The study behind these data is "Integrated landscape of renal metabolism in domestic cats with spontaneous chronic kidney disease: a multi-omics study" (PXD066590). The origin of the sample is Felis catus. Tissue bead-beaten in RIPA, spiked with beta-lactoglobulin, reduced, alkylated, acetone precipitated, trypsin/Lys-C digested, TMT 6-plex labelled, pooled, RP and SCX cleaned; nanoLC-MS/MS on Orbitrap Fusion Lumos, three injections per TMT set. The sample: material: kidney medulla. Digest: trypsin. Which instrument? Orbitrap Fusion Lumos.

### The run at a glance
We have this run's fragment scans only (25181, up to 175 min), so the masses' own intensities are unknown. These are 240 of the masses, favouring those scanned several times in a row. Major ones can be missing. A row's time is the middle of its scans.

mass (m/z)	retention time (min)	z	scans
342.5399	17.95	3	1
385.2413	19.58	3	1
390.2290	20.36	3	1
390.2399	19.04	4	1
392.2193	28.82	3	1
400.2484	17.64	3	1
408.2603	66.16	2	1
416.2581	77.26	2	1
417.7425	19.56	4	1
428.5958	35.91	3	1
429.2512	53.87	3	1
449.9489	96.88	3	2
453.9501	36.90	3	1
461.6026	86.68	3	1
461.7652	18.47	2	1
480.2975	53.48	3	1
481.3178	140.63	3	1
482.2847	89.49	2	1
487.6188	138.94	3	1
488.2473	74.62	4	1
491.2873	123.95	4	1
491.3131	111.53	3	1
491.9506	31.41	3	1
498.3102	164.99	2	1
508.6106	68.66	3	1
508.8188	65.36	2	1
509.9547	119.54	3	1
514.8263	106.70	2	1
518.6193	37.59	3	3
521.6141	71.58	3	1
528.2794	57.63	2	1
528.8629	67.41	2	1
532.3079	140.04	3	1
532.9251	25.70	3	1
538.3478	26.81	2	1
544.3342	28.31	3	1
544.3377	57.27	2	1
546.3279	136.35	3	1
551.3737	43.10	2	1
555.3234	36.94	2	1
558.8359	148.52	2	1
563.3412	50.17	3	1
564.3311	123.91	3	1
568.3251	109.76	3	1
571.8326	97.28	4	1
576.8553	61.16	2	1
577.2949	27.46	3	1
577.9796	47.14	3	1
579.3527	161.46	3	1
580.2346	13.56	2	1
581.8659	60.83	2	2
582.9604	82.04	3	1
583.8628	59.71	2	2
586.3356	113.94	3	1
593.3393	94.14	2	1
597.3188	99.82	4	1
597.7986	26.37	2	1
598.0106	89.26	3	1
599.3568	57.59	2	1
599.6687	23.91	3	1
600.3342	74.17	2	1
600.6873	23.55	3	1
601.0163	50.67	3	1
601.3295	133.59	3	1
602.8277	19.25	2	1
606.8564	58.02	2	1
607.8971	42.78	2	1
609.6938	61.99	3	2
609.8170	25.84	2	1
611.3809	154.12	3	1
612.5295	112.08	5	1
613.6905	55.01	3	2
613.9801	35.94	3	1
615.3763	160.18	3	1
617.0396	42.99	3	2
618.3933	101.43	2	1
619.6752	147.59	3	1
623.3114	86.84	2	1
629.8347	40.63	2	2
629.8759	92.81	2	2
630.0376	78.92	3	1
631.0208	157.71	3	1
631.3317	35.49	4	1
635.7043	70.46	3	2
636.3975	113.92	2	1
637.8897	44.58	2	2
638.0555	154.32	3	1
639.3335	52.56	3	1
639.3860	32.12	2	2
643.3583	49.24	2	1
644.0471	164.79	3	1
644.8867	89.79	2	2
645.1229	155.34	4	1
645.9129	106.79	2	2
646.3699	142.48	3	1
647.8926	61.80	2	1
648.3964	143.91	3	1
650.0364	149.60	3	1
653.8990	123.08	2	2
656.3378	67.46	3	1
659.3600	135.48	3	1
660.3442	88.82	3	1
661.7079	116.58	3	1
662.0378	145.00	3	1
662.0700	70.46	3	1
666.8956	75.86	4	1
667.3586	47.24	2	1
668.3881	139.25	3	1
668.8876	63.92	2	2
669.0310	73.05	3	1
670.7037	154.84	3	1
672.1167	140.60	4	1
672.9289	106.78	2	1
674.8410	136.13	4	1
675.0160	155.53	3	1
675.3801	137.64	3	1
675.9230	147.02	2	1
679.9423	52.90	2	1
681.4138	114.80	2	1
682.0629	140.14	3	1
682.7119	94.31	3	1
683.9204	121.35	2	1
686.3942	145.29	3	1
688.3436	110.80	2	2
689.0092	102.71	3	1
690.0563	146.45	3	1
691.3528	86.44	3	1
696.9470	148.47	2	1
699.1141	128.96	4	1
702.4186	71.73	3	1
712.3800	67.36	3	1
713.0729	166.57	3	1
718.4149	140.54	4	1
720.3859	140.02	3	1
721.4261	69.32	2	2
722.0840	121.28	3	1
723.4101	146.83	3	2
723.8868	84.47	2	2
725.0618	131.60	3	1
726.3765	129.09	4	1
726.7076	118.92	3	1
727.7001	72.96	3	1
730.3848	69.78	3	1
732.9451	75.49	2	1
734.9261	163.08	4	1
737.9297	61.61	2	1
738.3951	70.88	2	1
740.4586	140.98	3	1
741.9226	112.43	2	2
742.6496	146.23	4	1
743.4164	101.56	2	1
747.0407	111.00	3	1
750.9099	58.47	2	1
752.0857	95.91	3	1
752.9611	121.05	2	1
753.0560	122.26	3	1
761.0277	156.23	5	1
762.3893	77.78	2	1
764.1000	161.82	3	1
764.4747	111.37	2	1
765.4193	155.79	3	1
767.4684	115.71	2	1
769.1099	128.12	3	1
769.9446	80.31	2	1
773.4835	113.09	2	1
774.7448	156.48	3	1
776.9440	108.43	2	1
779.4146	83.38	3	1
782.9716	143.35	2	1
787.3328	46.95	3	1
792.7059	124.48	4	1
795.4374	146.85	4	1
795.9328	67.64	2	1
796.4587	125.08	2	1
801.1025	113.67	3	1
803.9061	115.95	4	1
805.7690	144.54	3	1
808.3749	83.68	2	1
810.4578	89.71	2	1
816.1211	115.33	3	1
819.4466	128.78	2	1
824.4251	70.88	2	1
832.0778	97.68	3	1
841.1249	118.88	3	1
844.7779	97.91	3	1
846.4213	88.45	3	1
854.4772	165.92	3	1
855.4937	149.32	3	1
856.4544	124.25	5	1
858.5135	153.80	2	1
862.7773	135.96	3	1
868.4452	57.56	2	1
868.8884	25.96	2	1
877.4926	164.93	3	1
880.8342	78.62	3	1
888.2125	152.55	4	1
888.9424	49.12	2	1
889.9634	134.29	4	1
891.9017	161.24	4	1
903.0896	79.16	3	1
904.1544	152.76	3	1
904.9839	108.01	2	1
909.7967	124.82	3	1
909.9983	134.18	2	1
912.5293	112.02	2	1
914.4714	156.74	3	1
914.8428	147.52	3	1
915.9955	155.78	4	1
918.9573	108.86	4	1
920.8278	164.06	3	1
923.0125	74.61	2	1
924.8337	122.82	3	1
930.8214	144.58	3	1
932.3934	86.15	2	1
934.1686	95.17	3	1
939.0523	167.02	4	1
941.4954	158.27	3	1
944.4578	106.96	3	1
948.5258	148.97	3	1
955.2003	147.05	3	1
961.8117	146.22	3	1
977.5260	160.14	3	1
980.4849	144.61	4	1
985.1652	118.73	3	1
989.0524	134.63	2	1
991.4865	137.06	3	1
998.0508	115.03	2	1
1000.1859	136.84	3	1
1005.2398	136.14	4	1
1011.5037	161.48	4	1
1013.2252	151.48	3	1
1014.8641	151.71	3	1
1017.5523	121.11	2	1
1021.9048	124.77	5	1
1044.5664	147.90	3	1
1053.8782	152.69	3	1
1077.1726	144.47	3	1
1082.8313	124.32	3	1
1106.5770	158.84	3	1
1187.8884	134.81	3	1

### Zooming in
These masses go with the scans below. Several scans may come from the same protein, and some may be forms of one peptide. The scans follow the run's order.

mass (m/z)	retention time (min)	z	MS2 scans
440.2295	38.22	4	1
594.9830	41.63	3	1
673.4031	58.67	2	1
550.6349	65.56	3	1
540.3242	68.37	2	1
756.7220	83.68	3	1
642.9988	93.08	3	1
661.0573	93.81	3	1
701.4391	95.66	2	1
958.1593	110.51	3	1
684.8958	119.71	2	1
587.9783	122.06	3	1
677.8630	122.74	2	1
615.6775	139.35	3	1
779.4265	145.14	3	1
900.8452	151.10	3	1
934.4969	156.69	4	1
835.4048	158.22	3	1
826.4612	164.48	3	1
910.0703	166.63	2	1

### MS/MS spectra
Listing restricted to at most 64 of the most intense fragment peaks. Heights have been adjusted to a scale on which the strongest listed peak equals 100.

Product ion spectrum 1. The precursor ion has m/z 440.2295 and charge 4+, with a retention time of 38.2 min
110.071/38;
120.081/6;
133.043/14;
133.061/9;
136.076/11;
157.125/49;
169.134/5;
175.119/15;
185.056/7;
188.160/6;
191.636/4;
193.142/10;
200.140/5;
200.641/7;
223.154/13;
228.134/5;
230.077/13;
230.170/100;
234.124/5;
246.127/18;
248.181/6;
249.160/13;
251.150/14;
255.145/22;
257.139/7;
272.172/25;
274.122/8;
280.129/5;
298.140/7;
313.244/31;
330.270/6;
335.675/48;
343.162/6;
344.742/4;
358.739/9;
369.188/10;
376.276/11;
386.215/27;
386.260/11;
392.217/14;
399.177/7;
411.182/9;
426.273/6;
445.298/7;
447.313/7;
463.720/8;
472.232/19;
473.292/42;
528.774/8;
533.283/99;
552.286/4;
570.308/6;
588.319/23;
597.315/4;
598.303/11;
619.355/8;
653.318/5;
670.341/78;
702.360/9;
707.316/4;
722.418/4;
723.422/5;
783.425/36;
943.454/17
Call: DK(tmt)DNLC(cam)LHFNPR
Conf.: 99%
Protein: Galectin (LGALS1, A0ABI8A288)
Fragment assignments:
immonium H	110.071
immonium F	120.081
immonium C(cam)	133.043
y1	175.119
int(NL-CO)	200.140
int(LH-CO)	223.154
int(NL)	228.134
int(DN)	230.077
intact tag	230.170
int(LC(cam)-CO)	246.127
int(LH)	251.150
y2-NH3	255.145
y2	272.172
int(LC(cam))	274.122
y5++	335.675
int(DNL)	343.162
y3-NH3	369.188
y3	386.215
y6++	392.217
int(HFN)	399.177
int(C(cam)LH)	411.182
a2	445.298
y7-NH3++	463.720
y7++	472.232
b2	473.292
y8++	528.774
y4	533.283
b3-H2O	570.308
b3	588.319
y5-NH3	653.318
y5	670.341
b4	702.360
y6	783.425
y7	943.454

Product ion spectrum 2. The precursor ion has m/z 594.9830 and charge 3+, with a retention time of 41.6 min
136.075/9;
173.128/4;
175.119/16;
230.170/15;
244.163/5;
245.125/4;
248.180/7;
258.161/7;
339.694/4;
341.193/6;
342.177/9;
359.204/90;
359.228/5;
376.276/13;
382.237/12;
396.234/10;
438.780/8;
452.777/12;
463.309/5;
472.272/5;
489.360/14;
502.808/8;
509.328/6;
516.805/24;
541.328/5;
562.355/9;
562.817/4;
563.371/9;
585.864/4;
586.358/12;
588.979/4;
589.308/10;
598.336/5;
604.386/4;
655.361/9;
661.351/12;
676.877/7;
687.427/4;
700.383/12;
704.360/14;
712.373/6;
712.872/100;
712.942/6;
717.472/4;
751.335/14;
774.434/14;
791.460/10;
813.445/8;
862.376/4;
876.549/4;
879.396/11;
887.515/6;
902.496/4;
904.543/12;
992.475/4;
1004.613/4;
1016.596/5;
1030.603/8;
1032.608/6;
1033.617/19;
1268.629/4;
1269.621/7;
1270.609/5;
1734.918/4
Call: (tmt)-REYLLQYNDPSR
Conf.: 99%
Protein: NADH dehydrogenase [ubiquinone] 1 beta subcomplex subunit 4 (NDUFB4, A0ABI7YHT9)
Fragment assignments:
immonium Y	136.075
y1	175.119
intact tag	230.170
y2-NH3	245.125
b2++	258.161
b3++	339.694
y3-H2O	341.193
y3-NH3	342.177
y3	359.204
b4++	396.234
b5++	452.777
b6++	516.805
p-H2O+++	588.979
p-NH3+++	589.308
b7++	598.336
b8++	655.361
b3-NH3	661.351
b9-NH3++	704.360
b9++	712.872
y6	751.335
b4-NH3	774.434
b4	791.460
y7-NH3	862.376
a5	876.549
y7	879.396
b5-NH3	887.515
b5	904.543
y8	992.475
a6	1004.613
b6	1032.608
y10	1268.629

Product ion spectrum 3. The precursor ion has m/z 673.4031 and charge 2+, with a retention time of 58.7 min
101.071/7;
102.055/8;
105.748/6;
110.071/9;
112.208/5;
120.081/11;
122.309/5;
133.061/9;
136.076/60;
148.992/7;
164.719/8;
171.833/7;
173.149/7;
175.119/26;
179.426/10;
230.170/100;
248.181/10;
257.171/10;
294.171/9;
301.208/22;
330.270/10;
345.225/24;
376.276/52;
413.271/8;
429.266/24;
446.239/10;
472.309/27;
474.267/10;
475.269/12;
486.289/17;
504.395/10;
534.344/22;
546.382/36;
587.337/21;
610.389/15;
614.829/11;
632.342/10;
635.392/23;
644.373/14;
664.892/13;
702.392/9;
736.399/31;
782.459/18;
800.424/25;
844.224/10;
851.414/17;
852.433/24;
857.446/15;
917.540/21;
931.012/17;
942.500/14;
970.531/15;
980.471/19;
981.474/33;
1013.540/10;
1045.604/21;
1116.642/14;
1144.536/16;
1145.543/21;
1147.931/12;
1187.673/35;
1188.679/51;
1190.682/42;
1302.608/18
Call: (tmt)-AQGWQGLK(tmt)
Conf.: 99%
Protein: Peptidyl-prolyl cis-trans isomerase D (PPID, G3XEW7)
Fragment assignments:
immonium Q	101.071
intact tag	230.170
b1	301.208
y1	376.276
b2	429.266
b3	486.289
y3	546.382
p-NH3++	664.892
b5	800.424
b6	857.446
y6	917.540
b7	970.531
y7	1045.604

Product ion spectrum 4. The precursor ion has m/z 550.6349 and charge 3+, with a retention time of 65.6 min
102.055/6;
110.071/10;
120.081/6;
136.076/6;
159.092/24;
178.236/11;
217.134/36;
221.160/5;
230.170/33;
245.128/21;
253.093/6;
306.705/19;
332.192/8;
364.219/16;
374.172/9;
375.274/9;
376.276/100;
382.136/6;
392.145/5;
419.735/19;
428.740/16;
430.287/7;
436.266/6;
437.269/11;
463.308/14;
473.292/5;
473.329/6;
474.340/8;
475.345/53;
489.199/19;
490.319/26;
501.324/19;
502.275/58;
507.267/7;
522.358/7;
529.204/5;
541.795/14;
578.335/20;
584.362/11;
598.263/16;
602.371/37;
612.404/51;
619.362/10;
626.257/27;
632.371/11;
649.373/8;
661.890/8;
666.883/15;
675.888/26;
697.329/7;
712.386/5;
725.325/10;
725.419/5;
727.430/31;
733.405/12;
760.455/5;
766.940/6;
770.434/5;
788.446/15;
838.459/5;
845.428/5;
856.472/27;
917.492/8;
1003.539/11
Call: (tmt)-SLATWENENK(tmt)
Conf.: 99%
Protein: Cellular retinoic acid binding protein 1 (CRABP1, A0ABI7YFG4)
Fragment assignments:
immonium E	102.055
immonium W	159.092
intact tag	230.170
y1	376.276
b2	430.287
y2-NH3	473.292
a3	473.329
y2	490.319
b3	501.324
b4-H2O	584.362
b4	602.371
y3	619.362
y4	733.405
a5	760.455
b5-H2O	770.434
b5	788.446
y5-NH3	845.428
b6	917.492

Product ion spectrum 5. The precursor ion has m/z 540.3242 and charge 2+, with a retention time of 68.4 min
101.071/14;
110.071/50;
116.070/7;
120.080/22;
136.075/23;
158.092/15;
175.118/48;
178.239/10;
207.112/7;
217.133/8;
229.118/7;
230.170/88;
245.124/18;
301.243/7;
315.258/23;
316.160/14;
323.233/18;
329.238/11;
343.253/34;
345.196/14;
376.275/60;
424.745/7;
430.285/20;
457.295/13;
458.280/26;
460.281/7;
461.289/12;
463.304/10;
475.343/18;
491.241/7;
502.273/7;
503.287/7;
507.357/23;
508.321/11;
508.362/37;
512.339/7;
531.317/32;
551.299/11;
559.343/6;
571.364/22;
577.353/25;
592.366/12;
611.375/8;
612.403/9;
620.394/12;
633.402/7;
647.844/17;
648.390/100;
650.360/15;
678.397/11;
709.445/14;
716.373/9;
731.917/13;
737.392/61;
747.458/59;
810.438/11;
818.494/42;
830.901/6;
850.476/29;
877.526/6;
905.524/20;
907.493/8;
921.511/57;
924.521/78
Call: (tmt)-LSFAVASR
Conf.: 99%
Protein: Protein disulfide-isomerase (PDIA3, A0ABI8ACP4)
Fragment assignments:
immonium F	120.080
y1-NH3	158.092
y1	175.118
intact tag	230.170
y2-NH3	245.124
a1	315.258
y3-NH3	316.160
b1	343.253
b2	430.285
y5	503.287
p-H2O++	531.317
b3-H2O	559.343
b3	577.353
a4	620.394
b4	648.390
y6	650.360
y7	737.392
b5	747.458
b6	818.494
a7	877.526
b7	905.524

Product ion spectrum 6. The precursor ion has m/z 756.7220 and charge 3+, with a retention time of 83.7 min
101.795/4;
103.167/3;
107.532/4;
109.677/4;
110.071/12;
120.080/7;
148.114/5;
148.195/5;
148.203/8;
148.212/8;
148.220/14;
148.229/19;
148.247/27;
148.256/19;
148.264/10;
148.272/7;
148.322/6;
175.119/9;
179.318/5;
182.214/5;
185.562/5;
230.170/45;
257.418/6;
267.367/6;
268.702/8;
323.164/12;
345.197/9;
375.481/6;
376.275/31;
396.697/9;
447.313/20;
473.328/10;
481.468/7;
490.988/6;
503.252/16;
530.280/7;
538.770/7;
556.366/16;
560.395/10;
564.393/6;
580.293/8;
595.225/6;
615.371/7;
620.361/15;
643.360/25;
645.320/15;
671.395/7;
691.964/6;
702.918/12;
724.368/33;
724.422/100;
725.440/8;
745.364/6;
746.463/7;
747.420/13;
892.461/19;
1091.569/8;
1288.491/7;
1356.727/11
Call: (tmt)-DYHFVNATEESDALAK(tmt)
Conf.: 99%
Protein: non-specific serine/threonine protein kinase (LRRK2, A0ABI7Z8W9)
Fragment assignments:
immonium H	110.071
immonium F	120.080
intact tag	230.170
b3++	323.164
b1	345.197
y1	376.275
b4++	396.697
y2	447.313
b6++	503.252
b7++	538.770
y3	560.395
b8-H2O++	580.293
b3	645.320
y5	746.463
y8	1091.569

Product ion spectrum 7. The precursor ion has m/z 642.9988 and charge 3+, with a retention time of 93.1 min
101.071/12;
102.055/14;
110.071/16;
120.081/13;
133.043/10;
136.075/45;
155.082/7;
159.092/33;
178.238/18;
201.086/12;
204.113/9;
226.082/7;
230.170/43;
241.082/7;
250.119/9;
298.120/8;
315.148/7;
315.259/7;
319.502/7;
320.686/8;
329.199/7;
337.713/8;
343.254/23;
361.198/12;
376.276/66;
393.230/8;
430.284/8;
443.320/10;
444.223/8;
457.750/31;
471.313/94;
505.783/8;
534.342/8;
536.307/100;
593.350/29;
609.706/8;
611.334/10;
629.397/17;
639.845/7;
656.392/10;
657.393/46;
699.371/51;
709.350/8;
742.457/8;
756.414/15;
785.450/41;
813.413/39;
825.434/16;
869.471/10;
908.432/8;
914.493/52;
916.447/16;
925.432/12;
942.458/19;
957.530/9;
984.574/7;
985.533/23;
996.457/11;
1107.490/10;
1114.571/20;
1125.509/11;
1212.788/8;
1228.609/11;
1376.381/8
Call: (tmt)-LQWQEAENYC(cam)K(tmt)
Conf.: 99%
Protein: Mannose receptor C-type 1 (MRC1, A0ABI7XE34)
Fragment assignments:
immonium Q	101.071
immonium E	102.055
immonium C(cam)	133.043
immonium Y	136.075
immonium W	159.092
int(EA)	201.086
intact tag	230.170
int(QW)	315.148
a1	315.259
b1	343.254
y1	376.276
a2	443.320
b2	471.313
y2	536.307
a3	629.397
b3	657.393
y3	699.371
b4	785.450
y4	813.413
b5	914.493
y5-NH3	925.432
y5	942.458
a6	957.530
b6	985.533
y6-NH3	996.457
b7	1114.571
y7-NH3	1125.509
b8	1228.609

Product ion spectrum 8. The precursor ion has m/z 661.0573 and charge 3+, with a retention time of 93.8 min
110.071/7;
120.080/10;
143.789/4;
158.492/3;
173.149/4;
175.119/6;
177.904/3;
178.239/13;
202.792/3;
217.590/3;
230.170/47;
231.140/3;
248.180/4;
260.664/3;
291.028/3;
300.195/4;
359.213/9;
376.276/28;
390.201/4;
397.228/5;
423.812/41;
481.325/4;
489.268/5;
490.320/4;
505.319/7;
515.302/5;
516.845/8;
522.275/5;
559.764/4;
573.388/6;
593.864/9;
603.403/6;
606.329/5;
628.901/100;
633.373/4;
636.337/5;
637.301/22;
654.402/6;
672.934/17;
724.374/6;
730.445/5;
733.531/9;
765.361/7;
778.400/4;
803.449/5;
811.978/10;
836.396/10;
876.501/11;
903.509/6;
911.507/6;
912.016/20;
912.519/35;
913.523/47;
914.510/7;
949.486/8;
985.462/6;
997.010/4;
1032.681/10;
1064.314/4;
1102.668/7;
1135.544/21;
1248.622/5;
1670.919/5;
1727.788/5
Call: (tmt)-EYDQALADLK(tmt)K(tmt)
Conf.: 99%
Protein: Peptidyl-prolyl cis-trans isomerase D (PPID, G3XEW7)
Fragment assignments:
intact tag	230.170
b1	359.213
y1	376.276
y3++	423.812
y4++	481.325
y5++	516.845
b2	522.275
y6++	573.388
b3	637.301
y8++	672.934
y9++	730.445
y2	733.531
b4	765.361
b10++	803.449
y10++	811.978
b5	836.396
b6	949.486
y5	1032.681
b8	1135.544
b9	1248.622

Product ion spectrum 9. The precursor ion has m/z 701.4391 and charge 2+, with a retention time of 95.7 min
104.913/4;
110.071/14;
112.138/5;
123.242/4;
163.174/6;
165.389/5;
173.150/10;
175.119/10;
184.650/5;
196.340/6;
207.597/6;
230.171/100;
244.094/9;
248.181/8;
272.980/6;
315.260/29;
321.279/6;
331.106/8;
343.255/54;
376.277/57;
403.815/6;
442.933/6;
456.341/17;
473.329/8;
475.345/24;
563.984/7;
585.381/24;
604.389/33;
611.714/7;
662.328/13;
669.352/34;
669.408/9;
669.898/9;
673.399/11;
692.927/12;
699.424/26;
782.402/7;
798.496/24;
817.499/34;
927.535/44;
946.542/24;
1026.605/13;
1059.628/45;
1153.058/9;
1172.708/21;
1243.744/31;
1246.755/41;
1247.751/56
Call: (tmt)-ILENVEVK(tmt)
Conf.: 99%
Protein: Peptidyl-prolyl cis-trans isomerase D (PPID, G3XEW7)
Fragment assignments:
intact tag	230.171
int(EN)	244.094
a1	315.260
b1	343.255
y1	376.277
b2	456.341
y2	475.345
b3	585.381
y3	604.389
p-NH3++	692.927
b4	699.424
b5	798.496
y5	817.499
b6	927.535
y6	946.542
b7	1026.605
y7	1059.628

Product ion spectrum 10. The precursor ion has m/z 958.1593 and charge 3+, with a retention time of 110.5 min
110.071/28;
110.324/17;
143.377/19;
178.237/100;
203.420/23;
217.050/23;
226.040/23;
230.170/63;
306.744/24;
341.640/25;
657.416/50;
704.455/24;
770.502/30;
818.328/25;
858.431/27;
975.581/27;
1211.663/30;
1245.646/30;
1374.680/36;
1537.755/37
Call: (tmt)-ISGVALHDQGQYEC(cam)QAVNIIGSQR
Conf.: 60%
Protein: Peroxidasin (PXDN, A0ABI7VQP0), if the peptide is right
Fragment assignments:
immonium H	110.071
intact tag	230.170
b5	657.416
b6	770.502
y11	1245.646
y12	1374.680
y13	1537.755

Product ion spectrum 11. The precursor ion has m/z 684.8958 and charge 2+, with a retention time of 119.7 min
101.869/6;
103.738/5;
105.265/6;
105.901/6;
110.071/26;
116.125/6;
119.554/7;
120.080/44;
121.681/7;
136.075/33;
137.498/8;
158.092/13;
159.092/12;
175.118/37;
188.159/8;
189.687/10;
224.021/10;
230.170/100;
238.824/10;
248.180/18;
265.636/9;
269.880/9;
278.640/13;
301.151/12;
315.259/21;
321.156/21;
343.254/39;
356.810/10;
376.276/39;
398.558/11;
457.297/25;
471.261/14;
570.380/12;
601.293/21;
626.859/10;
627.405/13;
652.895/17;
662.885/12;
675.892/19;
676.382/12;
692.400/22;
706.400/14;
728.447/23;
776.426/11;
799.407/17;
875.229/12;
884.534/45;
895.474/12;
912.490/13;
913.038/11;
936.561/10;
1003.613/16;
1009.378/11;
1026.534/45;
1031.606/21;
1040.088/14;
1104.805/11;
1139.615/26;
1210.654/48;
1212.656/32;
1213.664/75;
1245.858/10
Call: (tmt)-LNLGTVGFYR
Conf.: 99%
Protein: Aminopeptidase (NPEPPS, A0ABI7XWW4)
Fragment assignments:
immonium F	120.080
immonium Y	136.075
y1-NH3	158.092
y1	175.118
intact tag	230.170
a1	315.259
y2-NH3	321.156
b1	343.254
b2	457.297
b3	570.380
b4	627.405
p-H2O++	675.892
p-NH3++	676.382
b5	728.447
y7	799.407
b7	884.534
y8	912.490
a8	1003.613
y9	1026.534
b8	1031.606

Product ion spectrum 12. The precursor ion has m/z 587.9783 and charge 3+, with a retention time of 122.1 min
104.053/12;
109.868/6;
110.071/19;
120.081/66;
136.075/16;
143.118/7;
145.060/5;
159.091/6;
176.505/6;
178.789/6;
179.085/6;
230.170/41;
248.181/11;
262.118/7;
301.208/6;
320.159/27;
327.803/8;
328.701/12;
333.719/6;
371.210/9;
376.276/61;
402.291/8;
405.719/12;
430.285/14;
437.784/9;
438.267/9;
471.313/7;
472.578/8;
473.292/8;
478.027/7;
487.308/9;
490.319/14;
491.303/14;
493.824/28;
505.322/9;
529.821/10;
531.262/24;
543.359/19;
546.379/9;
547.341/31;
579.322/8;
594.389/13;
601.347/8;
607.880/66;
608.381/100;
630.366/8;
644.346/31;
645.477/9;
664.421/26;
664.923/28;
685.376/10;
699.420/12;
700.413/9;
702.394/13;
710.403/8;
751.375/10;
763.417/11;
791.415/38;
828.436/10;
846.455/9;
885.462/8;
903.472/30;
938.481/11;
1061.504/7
Call: (tmt)-GEDLFFNYGNK(tmt)
Conf.: 99%
Protein: Mannose receptor C-type 1 (MRC1, A0ABI7XE34)
Fragment assignments:
immonium F	120.081
immonium Y	136.075
intact tag	230.170
y1	376.276
y2-NH3	473.292
y2	490.319
b3	531.262
y3	547.341
b4	644.346
y4	710.403
a5	763.417
b5	791.415
b6	938.481

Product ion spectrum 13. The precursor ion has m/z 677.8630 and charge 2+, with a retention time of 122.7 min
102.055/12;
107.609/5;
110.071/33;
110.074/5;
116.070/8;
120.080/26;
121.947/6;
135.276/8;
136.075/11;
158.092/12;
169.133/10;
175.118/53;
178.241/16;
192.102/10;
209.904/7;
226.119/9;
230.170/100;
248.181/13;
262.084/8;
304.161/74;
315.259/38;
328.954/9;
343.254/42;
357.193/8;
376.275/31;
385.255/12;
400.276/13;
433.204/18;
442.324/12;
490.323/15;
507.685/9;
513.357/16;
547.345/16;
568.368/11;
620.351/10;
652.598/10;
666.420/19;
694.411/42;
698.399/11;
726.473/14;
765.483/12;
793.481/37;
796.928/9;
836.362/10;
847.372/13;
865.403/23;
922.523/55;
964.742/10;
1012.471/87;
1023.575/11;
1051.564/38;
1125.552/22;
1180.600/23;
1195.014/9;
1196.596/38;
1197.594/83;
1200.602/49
Call: (tmt)-IFGFVEEER
Conf.: 99%
Protein: Mannose receptor C-type 1 (MRC1, A0ABI7XE34)
Fragment assignments:
immonium E	102.055
immonium F	120.080
y1-NH3	158.092
y1	175.118
intact tag	230.170
y2	304.161
a1	315.259
b1	343.254
y3	433.204
b2	490.323
b3	547.345
a4	666.420
b4	694.411
a5	765.483
b5	793.481
y7	865.403
b6	922.523
y8	1012.471
a7	1023.575
b7	1051.564
b8	1180.600

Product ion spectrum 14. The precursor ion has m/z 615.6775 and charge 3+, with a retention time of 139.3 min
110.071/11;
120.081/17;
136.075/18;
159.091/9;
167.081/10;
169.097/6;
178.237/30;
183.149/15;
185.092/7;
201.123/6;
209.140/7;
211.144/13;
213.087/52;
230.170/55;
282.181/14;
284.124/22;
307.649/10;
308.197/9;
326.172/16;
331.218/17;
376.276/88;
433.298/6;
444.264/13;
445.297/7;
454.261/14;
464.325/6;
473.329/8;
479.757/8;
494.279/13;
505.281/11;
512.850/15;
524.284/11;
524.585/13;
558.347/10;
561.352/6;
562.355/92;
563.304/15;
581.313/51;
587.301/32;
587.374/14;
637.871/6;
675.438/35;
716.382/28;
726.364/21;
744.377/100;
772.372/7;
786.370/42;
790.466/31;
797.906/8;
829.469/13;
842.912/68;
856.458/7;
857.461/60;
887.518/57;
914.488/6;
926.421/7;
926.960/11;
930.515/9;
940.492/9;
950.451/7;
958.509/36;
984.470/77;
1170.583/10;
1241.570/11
Call: (tmt)-TYSYLTPDLWK(tmt)
Conf.: 99%
Protein: Small ribosomal subunit protein uS5 (RPS2, A0ABI7WAC1)
Fragment assignments:
immonium Y	136.075
immonium W	159.091
int(PD-CO)	185.092
int(PD)	213.087
intact tag	230.170
int(PDL)	326.172
b1	331.218
y1	376.276
y5++	444.264
b2	494.279
y2	562.355
b3-H2O	563.304
b3	581.313
y3	675.438
a4	716.382
b4-H2O	726.364
b4	744.377
y4	790.466
a5	829.469
b5	857.461
y5	887.518
a6	930.515
b6-H2O	940.492
b6	958.509
b8	1170.583

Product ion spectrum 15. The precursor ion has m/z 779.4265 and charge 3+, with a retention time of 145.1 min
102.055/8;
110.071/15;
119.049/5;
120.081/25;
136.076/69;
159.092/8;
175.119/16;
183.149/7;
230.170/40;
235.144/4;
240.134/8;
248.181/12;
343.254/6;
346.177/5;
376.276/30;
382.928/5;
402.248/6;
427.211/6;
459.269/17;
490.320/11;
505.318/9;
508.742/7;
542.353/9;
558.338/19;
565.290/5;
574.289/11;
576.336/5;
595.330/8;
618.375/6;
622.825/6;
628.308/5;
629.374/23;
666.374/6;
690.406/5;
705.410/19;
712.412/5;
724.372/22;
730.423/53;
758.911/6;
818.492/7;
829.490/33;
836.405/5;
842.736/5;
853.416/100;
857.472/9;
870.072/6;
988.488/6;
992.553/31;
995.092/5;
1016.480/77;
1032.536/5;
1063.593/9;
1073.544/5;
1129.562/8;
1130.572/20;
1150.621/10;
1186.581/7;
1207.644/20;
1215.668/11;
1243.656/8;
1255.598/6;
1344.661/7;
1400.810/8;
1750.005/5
Call: (tmt)-LQAWESEGLFQISQNK(tmt)
Conf.: 99%
Protein: UDP-N-acetylglucosamine pyrophosphorylase 1 (UAP1, A0ABI7X729)
Fragment assignments:
immonium E	102.055
immonium F	120.081
immonium W	159.092
intact tag	230.170
b1	343.254
y1	376.276
y2	490.320
b3	542.353
y3	618.375
y4	705.410
y5	818.492
b5	857.472
b7	1073.544
b8	1130.572
b9	1243.656
Apparently also in the isolation window: (tmt)-TTYEEYLGSAYVTAVGNLR (3+), giving y1 175.119, y3 402.248, y4 459.269, y5 558.338, b3 595.330, y6 629.374, b4 724.372, y7 730.423, y8 829.490, b5 853.416, y9 992.553, b6 1016.480, y10 1063.593, b7 1129.562, y11 1150.621, b8 1186.581, y12 1207.644, b10 1344.661

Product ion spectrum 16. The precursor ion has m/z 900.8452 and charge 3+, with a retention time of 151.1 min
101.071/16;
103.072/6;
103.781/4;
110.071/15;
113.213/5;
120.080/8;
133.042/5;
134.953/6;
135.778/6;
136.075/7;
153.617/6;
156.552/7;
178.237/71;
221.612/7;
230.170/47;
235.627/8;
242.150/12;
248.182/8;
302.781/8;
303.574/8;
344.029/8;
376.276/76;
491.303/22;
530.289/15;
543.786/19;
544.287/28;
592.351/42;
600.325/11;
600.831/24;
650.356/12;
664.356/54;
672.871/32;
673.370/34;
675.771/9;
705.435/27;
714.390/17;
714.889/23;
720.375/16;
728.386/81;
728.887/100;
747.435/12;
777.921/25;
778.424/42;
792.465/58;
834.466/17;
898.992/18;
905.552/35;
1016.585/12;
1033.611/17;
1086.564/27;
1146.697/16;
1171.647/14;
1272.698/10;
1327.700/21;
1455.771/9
Call: (tmt)-LREEEAELQQVLQLSLTDK(tmt)
Conf.: 99%
Protein: Ankyrin repeat domain-containing protein (ANKRD13A, A0ABI7ZR97)
Fragment assignments:
immonium Q	101.071
intact tag	230.170
int(LQ)	242.150
y1	376.276
y2	491.303
b7++	543.786
y3	592.351
b8++	600.325
b9++	664.356
y4	705.435
b10++	728.386
b10++ isotope	728.887
b11++	777.921
b11++ isotope	778.424
y5	792.465
b12++	834.466
y6	905.552
y7-NH3	1016.585
y7	1033.611
b7	1086.564
y8	1146.697
b9	1327.700
b10	1455.771

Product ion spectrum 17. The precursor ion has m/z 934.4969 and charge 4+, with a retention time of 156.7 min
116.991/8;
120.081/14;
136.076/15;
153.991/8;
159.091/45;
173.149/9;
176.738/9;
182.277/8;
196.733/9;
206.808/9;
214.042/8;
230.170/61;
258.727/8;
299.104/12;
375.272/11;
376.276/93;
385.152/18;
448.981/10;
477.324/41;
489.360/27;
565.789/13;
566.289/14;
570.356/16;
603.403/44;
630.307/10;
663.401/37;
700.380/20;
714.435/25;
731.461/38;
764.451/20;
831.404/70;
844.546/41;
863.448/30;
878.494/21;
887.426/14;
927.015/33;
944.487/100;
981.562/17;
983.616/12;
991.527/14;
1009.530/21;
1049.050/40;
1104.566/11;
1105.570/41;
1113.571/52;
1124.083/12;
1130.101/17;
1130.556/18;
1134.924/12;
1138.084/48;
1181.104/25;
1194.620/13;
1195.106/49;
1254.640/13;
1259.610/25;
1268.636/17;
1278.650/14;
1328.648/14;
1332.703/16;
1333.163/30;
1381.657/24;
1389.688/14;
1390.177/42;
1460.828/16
Call: (tmt)-NAATEDLWESLENASGK(tmt)PIAAVMNTWTK(tmt)
Conf.: 90%
Protein: Aminopeptidase (NPEPPS, A0ABI7XWW4)
Fragment assignments:
immonium W	159.091
intact tag	230.170
y1	376.276
y2	477.324
y3	663.401
y4	764.451
b6	831.404
y5	878.494
b7	944.487
y14++	981.562
y6-H2O	991.527
y6	1009.530
b8	1130.556
b17++	1138.084
b9	1259.610
Apparently also in the isolation window: (tmt)-LNNEYLELNYK(tmt)EDEYFENIIQNLK(tmt) (4+), giving y2 489.360, y3 603.403, b4 700.380, y4 731.461, y5 844.546, b5 863.448, b7 1105.570, b9 1332.703

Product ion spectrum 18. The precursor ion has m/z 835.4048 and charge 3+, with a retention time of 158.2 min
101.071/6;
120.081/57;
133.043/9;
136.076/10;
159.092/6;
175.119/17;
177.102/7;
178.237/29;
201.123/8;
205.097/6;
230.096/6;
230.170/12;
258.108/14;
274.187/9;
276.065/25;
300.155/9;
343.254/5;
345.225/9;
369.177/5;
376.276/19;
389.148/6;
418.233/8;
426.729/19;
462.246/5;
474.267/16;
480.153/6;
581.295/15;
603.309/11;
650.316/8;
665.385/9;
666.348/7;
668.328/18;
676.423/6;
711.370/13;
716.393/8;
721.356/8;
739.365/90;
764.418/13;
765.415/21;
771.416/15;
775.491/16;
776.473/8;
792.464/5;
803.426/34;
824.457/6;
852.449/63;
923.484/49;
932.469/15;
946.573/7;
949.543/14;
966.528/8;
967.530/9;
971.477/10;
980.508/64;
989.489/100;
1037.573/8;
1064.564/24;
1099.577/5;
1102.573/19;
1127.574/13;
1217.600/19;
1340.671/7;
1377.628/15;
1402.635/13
Call: (tmt)-GMYSALAGFC(cam)DIGESLEEAVR
Conf.: 99%
Protein: NAD(+) diphosphatase (NUDT13, A0ABI7ZQ66)
Fragment assignments:
immonium F	120.081
immonium C(cam)	133.043
immonium Y	136.076
y1	175.119
int(GF-CO)	177.102
int(SL)	201.123
int(GF)	205.097
intact tag	230.170
y2	274.187
int(C(cam)D)	276.065
int(IGE)	300.155
y3	345.225
int(C(cam)DI)	389.148
b2	418.233
y4	474.267
int(GFC(cam)D)	480.153
b3	581.295
y5	603.309
b4-H2O	650.316
b4	668.328
a5	711.370
y6	716.393
b5-H2O	721.356
b5	739.365
y7	803.426
a6	824.457
b6	852.449
b7	923.484
y8	932.469
y9-H2O	971.477
b8	980.508
y9	989.489
a9	1099.577
y10	1102.573
b9	1127.574
y11	1217.600
y12	1377.628
b11	1402.635

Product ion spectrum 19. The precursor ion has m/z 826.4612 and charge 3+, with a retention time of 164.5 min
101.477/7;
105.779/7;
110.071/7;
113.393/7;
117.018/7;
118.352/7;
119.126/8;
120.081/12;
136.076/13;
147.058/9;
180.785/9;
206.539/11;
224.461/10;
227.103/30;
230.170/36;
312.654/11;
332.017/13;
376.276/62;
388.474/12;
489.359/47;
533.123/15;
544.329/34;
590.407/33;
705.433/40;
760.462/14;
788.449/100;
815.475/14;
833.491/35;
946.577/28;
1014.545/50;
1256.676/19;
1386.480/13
Call: (tmt)-NISPFPELEQFLQDTIK(tmt)
Conf.: 99%
Protein: FAD synthase (FLAD1, A0ABI7YX31)
Fragment assignments:
immonium F	120.081
int(PE)	227.103
intact tag	230.170
y1	376.276
y2	489.359
b3	544.329
y3	590.407
y4	705.433
b5	788.449
y5-H2O	815.475
y5	833.491
y6	946.577
b7	1014.545
b9	1256.676

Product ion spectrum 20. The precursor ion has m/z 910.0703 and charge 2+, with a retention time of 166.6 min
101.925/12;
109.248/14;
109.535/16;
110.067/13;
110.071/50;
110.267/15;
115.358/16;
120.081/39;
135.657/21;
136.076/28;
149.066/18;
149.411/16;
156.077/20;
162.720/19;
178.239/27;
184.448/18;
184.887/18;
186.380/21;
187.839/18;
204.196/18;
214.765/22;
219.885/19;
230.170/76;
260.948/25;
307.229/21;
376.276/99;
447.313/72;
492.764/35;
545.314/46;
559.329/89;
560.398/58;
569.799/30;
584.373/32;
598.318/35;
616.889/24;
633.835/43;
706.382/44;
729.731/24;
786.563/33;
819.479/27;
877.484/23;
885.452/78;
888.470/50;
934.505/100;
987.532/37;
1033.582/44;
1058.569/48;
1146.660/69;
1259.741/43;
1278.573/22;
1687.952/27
Call: (tmt)-TLDFIDVLLLAK(tmt)
Conf.: 99%
Protein: Docosahexaenoic acid omega-hydroxylase CYP4F3-like (LOC123382514, A0ABI8AIV5)
Fragment assignments:
immonium F	120.081
intact tag	230.170
y1	376.276
y2	447.313
b3	559.329
y3	560.398
y5	786.563
b5	819.479
b6	934.505
b7	1033.582
b8	1146.660
b9	1259.741

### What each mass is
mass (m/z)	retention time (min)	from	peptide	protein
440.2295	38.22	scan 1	DK(tmt)DNLC(cam)LHFNPR	LGALS1
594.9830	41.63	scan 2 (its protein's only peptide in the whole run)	(tmt)-REYLLQYNDPSR	NDUFB4 (rests on one peptide)
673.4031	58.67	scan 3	(tmt)-AQGWQGLK(tmt)	PPID
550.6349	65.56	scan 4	(tmt)-SLATWENENK(tmt)	CRABP1
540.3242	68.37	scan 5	(tmt)-LSFAVASR	PDIA3
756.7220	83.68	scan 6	(tmt)-DYHFVNATEESDALAK(tmt)	LRRK2
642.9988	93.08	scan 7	(tmt)-LQWQEAENYC(cam)K(tmt)	MRC1
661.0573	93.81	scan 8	(tmt)-EYDQALADLK(tmt)K(tmt)	PPID
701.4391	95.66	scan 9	(tmt)-ILENVEVK(tmt)	PPID
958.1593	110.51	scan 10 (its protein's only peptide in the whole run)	(tmt)-ISGVALHDQGQYEC(cam)QAVNIIGSQR (uncertain)	PXDN, if the peptide is right (rests on one peptide)
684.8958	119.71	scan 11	(tmt)-LNLGTVGFYR	NPEPPS
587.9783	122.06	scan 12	(tmt)-GEDLFFNYGNK(tmt)	MRC1
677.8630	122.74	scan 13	(tmt)-IFGFVEEER	MRC1
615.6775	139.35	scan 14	(tmt)-TYSYLTPDLWK(tmt)	RPS2
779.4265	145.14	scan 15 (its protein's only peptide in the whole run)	(tmt)-LQAWESEGLFQISQNK(tmt)	UAP1 (rests on one peptide)
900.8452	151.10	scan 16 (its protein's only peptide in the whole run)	(tmt)-LREEEAELQQVLQLSLTDK(tmt)	ANKRD13A (rests on one peptide)
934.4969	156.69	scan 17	(tmt)-NAATEDLWESLENASGK(tmt)PIAAVMNTWTK(tmt)	NPEPPS
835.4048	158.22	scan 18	(tmt)-GMYSALAGFC(cam)DIGESLEEAVR	NUDT13
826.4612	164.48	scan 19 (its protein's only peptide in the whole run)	(tmt)-NISPFPELEQFLQDTIK(tmt)	FLAD1 (rests on one peptide)
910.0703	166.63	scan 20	(tmt)-TLDFIDVLLLAK(tmt)	Docosahexaenoic acid omega-hydroxylase CYP4F3-like (A0ABI8AIV5)

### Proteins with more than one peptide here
- Scans 3, 8 and 9: 3 peptides of Peptidyl-prolyl cis-trans isomerase D (PPID, G3XEW7). These scans cover residues 161-168 and 314-332 of its 370 residues.
- Scans 7, 12 and 13: 3 peptides of Mannose receptor C-type 1 (MRC1, A0ABI7XE34). These scans cover residues 112-122, 958-966 and 1113-1123 of its 1455 residues.
- Scans 11 and 17: 2 peptides of Aminopeptidase (NPEPPS, A0ABI7XWW4). These scans cover residues 472-499 and 581-590 of its 919 residues.